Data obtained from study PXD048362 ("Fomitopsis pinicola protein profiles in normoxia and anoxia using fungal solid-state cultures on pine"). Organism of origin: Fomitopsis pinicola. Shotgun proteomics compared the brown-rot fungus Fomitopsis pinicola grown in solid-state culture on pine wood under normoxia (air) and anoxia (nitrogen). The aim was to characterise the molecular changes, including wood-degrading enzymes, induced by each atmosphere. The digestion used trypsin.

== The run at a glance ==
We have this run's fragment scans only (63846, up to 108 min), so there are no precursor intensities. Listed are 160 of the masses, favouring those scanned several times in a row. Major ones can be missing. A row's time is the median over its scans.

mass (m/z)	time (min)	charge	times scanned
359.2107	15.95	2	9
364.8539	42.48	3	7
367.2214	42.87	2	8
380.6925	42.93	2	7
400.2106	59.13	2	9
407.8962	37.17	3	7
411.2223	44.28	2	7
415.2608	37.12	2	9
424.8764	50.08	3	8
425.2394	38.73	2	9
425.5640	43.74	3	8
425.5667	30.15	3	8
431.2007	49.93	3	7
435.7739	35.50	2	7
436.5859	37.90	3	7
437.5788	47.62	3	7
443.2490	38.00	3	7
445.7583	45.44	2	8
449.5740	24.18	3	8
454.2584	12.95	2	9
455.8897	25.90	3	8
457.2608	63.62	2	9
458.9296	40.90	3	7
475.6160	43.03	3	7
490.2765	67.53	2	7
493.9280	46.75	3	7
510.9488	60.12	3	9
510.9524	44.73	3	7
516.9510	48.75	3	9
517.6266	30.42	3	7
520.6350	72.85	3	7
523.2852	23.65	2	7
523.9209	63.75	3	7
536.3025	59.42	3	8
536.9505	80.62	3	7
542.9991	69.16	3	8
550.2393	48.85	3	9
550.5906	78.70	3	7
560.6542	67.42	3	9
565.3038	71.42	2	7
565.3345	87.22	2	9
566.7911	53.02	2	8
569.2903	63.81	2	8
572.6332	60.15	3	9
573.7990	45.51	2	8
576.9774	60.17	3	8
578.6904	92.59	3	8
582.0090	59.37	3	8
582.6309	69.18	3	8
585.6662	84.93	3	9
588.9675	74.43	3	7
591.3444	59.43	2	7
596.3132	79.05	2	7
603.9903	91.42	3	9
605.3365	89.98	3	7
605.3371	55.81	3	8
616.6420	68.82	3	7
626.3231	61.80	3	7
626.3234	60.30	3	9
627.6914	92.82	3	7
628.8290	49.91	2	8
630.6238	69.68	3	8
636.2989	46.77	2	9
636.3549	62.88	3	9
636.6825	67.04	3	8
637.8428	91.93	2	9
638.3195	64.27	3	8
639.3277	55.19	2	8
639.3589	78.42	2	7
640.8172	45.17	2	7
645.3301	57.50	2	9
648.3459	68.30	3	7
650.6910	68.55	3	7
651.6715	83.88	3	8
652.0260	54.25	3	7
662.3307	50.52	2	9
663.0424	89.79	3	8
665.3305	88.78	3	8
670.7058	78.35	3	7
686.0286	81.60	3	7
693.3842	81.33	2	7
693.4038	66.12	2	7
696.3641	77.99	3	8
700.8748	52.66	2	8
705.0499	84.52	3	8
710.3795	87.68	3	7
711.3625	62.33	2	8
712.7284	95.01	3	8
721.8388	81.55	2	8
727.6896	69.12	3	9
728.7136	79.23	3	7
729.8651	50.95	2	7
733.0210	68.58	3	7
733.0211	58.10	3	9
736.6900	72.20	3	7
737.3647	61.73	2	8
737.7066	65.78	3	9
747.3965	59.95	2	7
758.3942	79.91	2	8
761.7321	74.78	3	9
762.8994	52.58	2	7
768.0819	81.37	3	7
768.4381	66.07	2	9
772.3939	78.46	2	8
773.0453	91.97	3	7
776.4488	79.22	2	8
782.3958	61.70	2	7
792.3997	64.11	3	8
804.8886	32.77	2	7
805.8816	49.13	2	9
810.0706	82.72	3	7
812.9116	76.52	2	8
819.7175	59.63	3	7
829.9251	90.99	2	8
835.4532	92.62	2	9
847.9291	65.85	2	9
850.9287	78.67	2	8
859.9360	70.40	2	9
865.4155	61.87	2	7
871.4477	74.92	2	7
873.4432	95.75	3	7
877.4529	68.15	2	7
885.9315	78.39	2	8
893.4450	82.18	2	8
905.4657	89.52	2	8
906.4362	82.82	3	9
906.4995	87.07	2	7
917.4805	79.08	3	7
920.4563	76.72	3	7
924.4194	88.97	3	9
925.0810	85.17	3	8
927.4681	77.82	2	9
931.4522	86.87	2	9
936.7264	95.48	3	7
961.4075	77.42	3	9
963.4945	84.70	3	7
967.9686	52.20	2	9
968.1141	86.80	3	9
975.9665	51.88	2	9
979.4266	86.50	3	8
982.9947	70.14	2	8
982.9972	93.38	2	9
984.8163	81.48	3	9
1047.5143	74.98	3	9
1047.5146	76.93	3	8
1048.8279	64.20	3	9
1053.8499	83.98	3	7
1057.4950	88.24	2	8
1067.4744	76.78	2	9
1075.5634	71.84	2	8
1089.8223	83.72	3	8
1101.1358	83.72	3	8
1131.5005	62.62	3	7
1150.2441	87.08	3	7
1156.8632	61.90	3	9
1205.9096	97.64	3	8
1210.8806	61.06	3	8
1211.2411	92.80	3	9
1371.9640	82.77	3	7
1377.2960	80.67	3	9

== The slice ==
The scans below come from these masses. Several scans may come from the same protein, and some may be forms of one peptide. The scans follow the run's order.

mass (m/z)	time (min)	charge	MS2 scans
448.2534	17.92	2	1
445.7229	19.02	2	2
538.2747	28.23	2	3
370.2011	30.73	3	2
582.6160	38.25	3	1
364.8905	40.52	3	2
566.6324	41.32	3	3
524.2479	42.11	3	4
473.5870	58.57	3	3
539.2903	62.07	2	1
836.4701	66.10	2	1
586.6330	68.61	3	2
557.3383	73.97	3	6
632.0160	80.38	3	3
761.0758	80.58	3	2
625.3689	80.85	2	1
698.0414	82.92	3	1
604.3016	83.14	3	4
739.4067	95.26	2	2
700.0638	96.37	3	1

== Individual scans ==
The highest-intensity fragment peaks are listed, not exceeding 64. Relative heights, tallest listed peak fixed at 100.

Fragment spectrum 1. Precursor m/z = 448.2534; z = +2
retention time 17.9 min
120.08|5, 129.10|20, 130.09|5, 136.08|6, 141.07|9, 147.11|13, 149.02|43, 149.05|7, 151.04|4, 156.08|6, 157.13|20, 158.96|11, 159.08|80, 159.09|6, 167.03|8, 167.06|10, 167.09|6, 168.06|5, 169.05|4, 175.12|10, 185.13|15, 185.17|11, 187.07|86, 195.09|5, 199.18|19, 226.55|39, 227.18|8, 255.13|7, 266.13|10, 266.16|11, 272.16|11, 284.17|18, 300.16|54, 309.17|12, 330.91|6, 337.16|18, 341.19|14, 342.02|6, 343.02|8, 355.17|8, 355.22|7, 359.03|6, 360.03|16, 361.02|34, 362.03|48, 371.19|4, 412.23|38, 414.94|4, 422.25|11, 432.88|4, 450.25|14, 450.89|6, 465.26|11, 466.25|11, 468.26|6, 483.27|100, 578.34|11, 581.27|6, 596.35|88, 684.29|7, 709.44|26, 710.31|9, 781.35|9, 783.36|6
Fragment annotation:
- 147.11: y1
- 284.17: y2
- 341.19: y3
- 412.23: y4
- 483.27: y5
- 596.35: y6
- 709.44: y7
- 355.22: y7++
- 187.07: b2
- 300.16: b3
- 129.10: y1-H2O
- 130.09: y1-NH3
- 266.16: y2-H2O
- 159.08: a2
- 272.16: a3
- 157.13: internal AL-CO
- 167.09: internal GH-CO
- 185.13: internal AL
- 195.09: internal GH
- 199.18: internal LL-CO
- 227.18: internal LL
- 266.13: internal AGH
- 337.16: internal AAGH
Assignment: DALLAAGHK
Match confidence: secure

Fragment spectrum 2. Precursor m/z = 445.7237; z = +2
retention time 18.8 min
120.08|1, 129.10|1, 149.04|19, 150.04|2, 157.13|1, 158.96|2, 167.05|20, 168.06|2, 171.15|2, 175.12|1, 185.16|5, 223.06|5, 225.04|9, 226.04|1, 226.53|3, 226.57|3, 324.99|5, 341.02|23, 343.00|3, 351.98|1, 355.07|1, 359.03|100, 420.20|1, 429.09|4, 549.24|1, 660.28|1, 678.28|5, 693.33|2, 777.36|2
Fragment annotation:
- 175.12: y1
- 420.20: y3
- 549.24: y4
- 678.28: y5
- 777.36: y6
- 660.28: y5-H2O
- 185.16: a2
Assignment: LVEEMNR
Match confidence: probable

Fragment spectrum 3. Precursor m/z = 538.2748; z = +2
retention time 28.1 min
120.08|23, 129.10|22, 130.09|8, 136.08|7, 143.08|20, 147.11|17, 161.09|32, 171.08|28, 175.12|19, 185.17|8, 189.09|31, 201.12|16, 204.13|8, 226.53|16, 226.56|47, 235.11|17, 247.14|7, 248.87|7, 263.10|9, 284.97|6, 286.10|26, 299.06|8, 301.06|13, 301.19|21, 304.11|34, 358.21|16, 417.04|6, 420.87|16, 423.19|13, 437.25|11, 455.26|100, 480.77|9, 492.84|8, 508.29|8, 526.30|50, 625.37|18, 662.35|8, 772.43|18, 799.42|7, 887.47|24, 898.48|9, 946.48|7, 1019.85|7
Fragment annotation:
- 147.11: y1
- 204.13: y2
- 301.19: y3
- 358.21: y4
- 455.26: y5
- 526.30: y6
- 625.37: y7
- 772.43: y8
- 887.47: y9
- 189.09: b2
- 304.11: b3
- 129.10: y1-H2O
- 130.09: y1-NH3
- 171.08: b2-H2O
- 286.10: b3-H2O
- 161.09: a2
- 235.11: internal DF-CO
- 247.14: internal FV
- 263.10: internal DF
- 120.08: immonium F
Assignment: STDFVAPGPGK
Match confidence: secure

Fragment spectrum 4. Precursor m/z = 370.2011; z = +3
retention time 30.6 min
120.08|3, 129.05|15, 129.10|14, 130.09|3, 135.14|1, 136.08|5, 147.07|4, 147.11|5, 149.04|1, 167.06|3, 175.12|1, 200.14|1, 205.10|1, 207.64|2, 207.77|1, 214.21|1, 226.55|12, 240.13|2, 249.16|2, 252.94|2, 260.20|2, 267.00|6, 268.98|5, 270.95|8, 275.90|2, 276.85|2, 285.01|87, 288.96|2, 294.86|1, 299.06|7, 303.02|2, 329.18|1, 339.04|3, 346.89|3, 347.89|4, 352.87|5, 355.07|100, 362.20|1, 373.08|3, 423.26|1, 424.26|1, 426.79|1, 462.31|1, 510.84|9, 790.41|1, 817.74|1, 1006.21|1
Fragment annotation:
- 147.11: y1
- 260.20: y2
- 423.26: y3
- 200.14: b2
- 329.18: b3
- 129.10: y1-H2O
- 130.09: y1-NH3
- 136.08: immonium Y
Assignment: AKELDEYLK
Match confidence: probable

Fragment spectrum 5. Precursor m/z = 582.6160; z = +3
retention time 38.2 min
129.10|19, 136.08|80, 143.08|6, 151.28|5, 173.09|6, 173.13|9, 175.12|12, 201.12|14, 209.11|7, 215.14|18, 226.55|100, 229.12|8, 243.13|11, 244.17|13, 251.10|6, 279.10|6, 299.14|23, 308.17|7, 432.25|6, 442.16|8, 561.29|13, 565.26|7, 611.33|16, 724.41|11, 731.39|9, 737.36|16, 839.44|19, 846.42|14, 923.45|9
Fragment annotation:
- 244.17: y2
- 432.25: y4
- 561.29: y5
- 731.39: y7
- 846.42: y8
- 209.11: b2
- 308.17: b3
- 737.36: b8
- 129.10: y1-H2O
- 136.08: immonium Y
Assignment: AHVGLGSDYDGIESTPK
Match confidence: secure

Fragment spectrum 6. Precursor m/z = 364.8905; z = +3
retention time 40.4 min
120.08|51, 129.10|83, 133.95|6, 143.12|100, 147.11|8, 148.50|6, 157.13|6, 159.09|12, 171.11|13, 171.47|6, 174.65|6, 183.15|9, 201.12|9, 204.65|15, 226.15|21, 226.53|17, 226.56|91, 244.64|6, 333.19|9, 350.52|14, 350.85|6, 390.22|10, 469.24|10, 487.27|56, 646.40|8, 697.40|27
Fragment annotation:
- 147.11: y1
- 333.19: y2
- 390.22: y3
- 487.27: y4
- 697.40: y6
- 171.11: b2
- 129.10: y1-H2O
- 143.12: a2
- 159.09: immonium W
Assignment: GIPKPIPGWK
Match confidence: secure

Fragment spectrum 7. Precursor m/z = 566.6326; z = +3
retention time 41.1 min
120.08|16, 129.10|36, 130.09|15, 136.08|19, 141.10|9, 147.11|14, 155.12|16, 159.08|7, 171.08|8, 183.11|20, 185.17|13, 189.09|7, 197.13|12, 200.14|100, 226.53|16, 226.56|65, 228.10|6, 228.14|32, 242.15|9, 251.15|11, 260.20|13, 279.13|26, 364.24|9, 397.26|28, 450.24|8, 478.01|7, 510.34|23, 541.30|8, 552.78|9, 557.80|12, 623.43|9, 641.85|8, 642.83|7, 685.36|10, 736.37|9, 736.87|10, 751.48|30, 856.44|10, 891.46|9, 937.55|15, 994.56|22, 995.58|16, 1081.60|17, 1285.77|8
Fragment annotation:
- 147.11: y1
- 260.20: y2
- 397.26: y3
- 510.34: y4
- 623.43: y5
- 751.48: y7
- 937.55: y9
- 994.56: y10
- 1081.60: y11
- 541.30: y11++
- 641.85: y14++
- 685.36: y15++
- 228.14: b2
- 129.10: y1-H2O
- 130.09: y1-NH3
- 200.14: a2
- 171.08: internal TS-H2O
- 189.09: internal TS
- 251.15: internal IH
- 364.24: internal LIH
Assignment: NLTSGGSSGGEGALIHLK
Match confidence: secure

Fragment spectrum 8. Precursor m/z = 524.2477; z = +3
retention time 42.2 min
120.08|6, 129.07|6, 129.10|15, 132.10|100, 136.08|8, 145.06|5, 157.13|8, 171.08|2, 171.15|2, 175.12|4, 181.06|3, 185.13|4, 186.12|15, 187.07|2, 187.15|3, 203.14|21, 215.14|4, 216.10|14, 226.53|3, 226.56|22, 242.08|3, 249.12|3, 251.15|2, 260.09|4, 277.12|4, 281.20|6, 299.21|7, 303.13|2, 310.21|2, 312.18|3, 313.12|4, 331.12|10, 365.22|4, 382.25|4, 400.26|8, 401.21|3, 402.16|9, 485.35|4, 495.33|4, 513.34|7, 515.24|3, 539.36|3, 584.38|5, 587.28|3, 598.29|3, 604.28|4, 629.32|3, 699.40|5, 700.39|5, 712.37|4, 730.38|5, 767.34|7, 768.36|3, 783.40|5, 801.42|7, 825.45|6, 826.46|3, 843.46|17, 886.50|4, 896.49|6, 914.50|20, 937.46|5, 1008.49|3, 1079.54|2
Fragment annotation:
- 175.12: y1
- 312.18: y2
- 604.28: y4
- 767.34: y5
- 937.46: y7
- 1008.49: y8
- 1079.54: y9
- 216.10: b2
- 120.08: immonium F
- 136.08: immonium Y
Assignment: SQFEAAGIYYEHR
Match confidence: probable
Likely co-fragmented peptide: GKITIADSGAI/2 at m/z 523.30, with y1 132.10, b2 186.12, y2 203.14, b3 299.21, b4 400.26, b5 513.34, b6 584.38, b9 843.46, b10 914.50

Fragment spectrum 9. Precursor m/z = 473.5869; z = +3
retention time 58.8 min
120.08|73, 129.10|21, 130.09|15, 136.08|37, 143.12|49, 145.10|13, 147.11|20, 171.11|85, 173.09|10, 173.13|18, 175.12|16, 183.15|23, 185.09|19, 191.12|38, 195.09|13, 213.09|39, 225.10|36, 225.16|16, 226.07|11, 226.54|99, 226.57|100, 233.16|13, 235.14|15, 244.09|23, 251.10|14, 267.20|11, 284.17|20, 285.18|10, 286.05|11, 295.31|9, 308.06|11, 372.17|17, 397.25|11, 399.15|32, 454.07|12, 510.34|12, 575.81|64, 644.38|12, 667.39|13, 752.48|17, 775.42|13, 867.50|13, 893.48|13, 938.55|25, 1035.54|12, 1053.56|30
Fragment annotation: no assignments
Assignment: no reliable match

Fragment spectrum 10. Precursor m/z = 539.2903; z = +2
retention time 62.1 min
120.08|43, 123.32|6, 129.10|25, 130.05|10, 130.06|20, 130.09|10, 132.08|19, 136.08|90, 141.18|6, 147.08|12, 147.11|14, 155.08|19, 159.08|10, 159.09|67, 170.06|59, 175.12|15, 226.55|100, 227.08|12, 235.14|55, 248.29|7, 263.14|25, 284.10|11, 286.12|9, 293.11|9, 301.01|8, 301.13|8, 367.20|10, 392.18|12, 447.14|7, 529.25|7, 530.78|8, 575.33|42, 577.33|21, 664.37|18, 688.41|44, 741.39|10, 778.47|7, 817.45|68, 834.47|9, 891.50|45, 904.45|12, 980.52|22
Fragment annotation:
- 147.11: y1
- 367.20: y3
- 577.33: y5
- 664.37: y6
- 834.47: y8
- 891.50: y9
- 301.13: b3
- 129.10: y1-H2O
- 130.09: y1-NH3
- 817.45: y8-NH3
- 530.78: prec-NH3++
- 136.08: immonium Y
- 159.09: immonium W
Assignment: WGGLSPLGYK
Match confidence: secure

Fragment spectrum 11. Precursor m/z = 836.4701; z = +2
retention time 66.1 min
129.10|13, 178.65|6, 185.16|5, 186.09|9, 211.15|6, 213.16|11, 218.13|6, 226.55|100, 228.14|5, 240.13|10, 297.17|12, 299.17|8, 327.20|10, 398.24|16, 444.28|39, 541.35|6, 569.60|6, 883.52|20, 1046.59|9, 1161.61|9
Fragment annotation:
- 444.28: y4
- 883.52: y9
- 1046.59: y10
- 1161.61: y11
- 213.16: b2
- 327.20: b3
- 398.24: b4
- 129.10: y1-H2O
- 185.16: a2
- 240.13: internal PAA
- 299.17: internal LNA
Assignment: VLNALDYPAATVPVTK
Match confidence: probable

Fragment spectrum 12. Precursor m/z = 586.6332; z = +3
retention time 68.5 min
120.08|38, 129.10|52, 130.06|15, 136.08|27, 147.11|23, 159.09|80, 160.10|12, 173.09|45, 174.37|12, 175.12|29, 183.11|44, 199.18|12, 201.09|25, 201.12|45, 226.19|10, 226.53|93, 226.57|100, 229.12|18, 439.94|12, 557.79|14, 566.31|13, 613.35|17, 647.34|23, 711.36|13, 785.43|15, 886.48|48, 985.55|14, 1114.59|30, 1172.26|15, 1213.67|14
Fragment annotation:
- 175.12: y1
- 613.35: y4
- 785.43: y6
- 886.48: y7
- 985.55: y8
- 1114.59: y9
- 557.79: y9++
- 1213.67: y10
- 201.09: b2
- 173.09: a2
- 183.11: internal VT-H2O
- 201.12: internal VT
- 229.12: internal VE
- 120.08: immonium F
- 136.08: immonium Y
- 159.09: immonium W
- 160.10: immonium W iso1
Assignment: AEWSAVEVTTAFYKR
Match confidence: secure

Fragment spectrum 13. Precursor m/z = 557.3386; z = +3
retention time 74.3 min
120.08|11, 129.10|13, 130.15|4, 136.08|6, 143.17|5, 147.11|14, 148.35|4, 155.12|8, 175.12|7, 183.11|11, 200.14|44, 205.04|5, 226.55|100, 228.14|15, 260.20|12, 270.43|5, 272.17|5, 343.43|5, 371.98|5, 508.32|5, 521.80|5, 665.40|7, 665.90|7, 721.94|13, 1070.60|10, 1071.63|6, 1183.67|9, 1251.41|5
Fragment annotation:
- 147.11: y1
- 260.20: y2
- 508.32: y8++
- 665.40: y12++
- 721.94: y13++
- 228.14: b2
- 129.10: y1-H2O
- 200.14: a2
- 120.08: immonium F
- 665.90: y12++ iso1
Assignment: NILGGTVFREPIILK
Match confidence: probable

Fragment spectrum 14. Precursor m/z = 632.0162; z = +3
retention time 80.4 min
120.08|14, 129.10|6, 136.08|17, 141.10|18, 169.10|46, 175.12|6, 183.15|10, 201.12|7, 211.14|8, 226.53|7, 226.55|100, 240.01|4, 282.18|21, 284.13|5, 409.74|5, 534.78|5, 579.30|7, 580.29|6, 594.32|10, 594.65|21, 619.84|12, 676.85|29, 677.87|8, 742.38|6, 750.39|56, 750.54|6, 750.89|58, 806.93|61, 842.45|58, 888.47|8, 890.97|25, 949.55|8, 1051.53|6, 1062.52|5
Fragment annotation:
- 175.12: y1
- 579.30: y5
- 534.78: y9++
- 619.84: y11++
- 676.85: y12++
- 750.39: y13++
- 806.93: y14++
- 842.45: y15++
- 890.97: y16++
- 594.32: y16+++
- 211.14: b2
- 282.18: b3
- 888.47: y8-NH3
- 1051.53: y9-NH3
- 183.15: a2
- 141.10: internal PA-CO
- 169.10: internal PA
- 120.08: immonium F
- 136.08: immonium Y
- 594.65: y16+++ iso1
- 750.89: y13++ iso1
Assignment: IPALFNGLYGLRPSYGR
Match confidence: secure

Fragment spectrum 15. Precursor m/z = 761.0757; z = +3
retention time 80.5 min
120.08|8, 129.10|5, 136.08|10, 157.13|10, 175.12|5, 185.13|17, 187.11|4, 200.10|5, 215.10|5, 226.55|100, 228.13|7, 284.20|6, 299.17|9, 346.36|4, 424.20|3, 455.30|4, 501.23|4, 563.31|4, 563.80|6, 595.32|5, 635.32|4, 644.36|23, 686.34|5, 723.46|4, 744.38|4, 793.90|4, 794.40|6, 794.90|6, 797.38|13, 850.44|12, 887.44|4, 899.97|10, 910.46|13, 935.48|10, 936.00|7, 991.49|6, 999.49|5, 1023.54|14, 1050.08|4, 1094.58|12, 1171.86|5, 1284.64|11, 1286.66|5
Fragment annotation:
- 175.12: y1
- 644.36: y5
- 1284.64: y10
- 686.34: y11++
- 793.90: y13++
- 850.44: y14++
- 899.97: y15++
- 935.48: y16++
- 185.13: b2
- 284.20: b3
- 157.13: a2
- 299.17: internal VQA
- 794.40: y13++ iso1
- 794.90: y13++ iso2
Assignment: ALVQAVLSQSPWNKDPLC(cam)VR
Match confidence: secure

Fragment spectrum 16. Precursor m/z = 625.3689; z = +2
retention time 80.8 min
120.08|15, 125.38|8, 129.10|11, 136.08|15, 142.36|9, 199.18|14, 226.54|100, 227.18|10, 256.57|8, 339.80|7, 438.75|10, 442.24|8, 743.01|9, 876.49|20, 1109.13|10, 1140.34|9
Fragment annotation:
- 876.49: y7
- 438.75: y7++
- 227.18: b2
- 199.18: a2
- 120.08: immonium F
- 136.08: immonium Y
Assignment: ILFPTLQYVR
Match confidence: uncertain

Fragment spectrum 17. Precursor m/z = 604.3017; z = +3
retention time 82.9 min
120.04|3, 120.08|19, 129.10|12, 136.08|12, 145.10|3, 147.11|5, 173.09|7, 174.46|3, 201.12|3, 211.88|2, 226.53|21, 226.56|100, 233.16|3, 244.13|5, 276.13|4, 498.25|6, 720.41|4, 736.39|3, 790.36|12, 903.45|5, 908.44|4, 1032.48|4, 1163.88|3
Fragment annotation:
- 147.11: y1
- 498.25: y4
- 790.36: y6
- 903.45: y7
- 1032.48: y8
- 908.44: b7
- 129.10: y1-H2O
- 244.13: b4-NH3++
- 120.08: immonium F
- 136.08: immonium Y
Assignment: FKDIFQEIYESTYK
Match confidence: probable

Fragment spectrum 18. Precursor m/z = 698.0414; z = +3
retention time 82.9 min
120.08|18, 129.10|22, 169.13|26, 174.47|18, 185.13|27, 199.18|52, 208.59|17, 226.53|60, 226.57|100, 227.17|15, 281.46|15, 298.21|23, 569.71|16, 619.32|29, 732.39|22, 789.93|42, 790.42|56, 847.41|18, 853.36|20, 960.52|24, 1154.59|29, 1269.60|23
Fragment annotation:
- 619.32: y5
- 732.39: y6
- 960.52: y8
- 1154.59: y10
- 789.93: y14++
- 227.17: b2
- 199.18: a2
- 120.08: immonium F
Assignment: LLESAPVIDGHIDLPEFAR
Match confidence: probable

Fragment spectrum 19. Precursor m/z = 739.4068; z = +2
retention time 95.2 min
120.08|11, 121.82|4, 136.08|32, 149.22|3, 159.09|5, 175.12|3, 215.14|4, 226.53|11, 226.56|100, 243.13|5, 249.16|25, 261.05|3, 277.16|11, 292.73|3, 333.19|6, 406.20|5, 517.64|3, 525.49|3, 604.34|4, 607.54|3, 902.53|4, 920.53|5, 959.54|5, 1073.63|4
Fragment annotation:
- 333.19: y2
- 604.34: y5
- 902.53: y8
- 959.54: y9
- 277.16: b2
- 406.20: b3
- 249.16: a2
- 136.08: immonium Y
- 159.09: immonium W
Assignment: YLELGNAISAIWK
Match confidence: secure

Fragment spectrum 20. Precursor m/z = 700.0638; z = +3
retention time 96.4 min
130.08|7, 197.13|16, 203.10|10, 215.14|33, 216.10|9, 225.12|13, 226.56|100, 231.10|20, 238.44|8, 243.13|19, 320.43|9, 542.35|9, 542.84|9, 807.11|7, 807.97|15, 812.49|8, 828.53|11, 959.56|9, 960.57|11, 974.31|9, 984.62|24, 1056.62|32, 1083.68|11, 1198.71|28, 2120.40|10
Fragment annotation:
- 828.53: y7
- 984.62: y9
- 1083.68: y10
- 542.35: y10++
- 1198.71: y11
- 243.13: b2
- 225.12: b2-H2O
- 215.14: a2
Assignment: ELEITNTVDVGVLLDKLAR
Match confidence: probable

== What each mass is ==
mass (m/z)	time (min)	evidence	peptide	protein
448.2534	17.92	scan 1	DALLAAGHK	Amidase domain-containing protein (S8FTI5)
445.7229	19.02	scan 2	LVEEMNR	Dipeptidase (S8DYR7)
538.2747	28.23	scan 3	STDFVAPGPGK	Isocitrate dehydrogenase [NADP] (S8EIW0)
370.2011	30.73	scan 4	AKELDEYLK	Amidase domain-containing protein (S8FTI5)
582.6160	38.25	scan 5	AHVGLGSDYDGIESTPK	Dipeptidase (S8DYR7)
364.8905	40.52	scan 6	GIPKPIPGWK	Isocitrate dehydrogenase [NADP] (S8EIW0)
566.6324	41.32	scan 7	NLTSGGSSGGEGALIHLK	Amidase domain-containing protein (S8FTI5)
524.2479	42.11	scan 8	SQFEAAGIYYEHR	Isocitrate dehydrogenase [NADP] (S8EIW0)
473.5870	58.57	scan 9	unknown	-
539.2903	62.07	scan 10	WGGLSPLGYK	Dipeptidase (S8DYR7)
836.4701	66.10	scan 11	VLNALDYPAATVPVTK	Amidase domain-containing protein (S8FTI5)
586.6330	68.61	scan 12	AEWSAVEVTTAFYKR	Amidase domain-containing protein (S8FTI5)
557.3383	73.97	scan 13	NILGGTVFREPIILK	Isocitrate dehydrogenase [NADP] (S8EIW0)
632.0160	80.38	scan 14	IPALFNGLYGLRPSYGR	Amidase domain-containing protein (S8FTI5)
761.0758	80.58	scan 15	ALVQAVLSQSPWNKDPLC(cam)VR	Amidase domain-containing protein (S8FTI5)
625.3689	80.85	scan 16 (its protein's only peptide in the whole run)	ILFPTLQYVR (uncertain)	Phospholipase D/nuclease (A0A165PT47), if the peptide is right (rests on one peptide)
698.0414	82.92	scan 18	LLESAPVIDGHIDLPEFAR	Dipeptidase (S8DYR7)
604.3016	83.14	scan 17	FKDIFQEIYESTYK	Isocitrate dehydrogenase [NADP] (S8EIW0)
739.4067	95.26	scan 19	YLELGNAISAIWK	Amidase domain-containing protein (S8FTI5)
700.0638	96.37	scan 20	ELEITNTVDVGVLLDKLAR	Amidase domain-containing protein (S8FTI5)

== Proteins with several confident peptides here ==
- Scans 1, 4, 7, 11, 12, 14, 15, 19 and 20: 9 peptides of Amidase domain-containing protein (FOMPIDRAFT_1045800, S8FTI5, Fomitopsis schrenkii). These scans cover residues 50-83, 106-114, 200-217, 233-249, 281-300, 346-354, 363-375 and 477-492 of its 561 residues.
- Scans 2, 5, 10 and 18: 4 peptides of Dipeptidase (FOMPIDRAFT_1025455, S8DYR7, Fomitopsis schrenkii). These scans cover residues 85-103, 256-272 and 368-384 of its 456 residues.
- Scans 3, 6, 8, 13 and 17: 5 peptides of Isocitrate dehydrogenase [NADP] (FOMPIDRAFT_1022528, S8EIW0, Fomitopsis schrenkii). These scans cover residues 84-108, 124-134 and 205-231 of its 397 residues.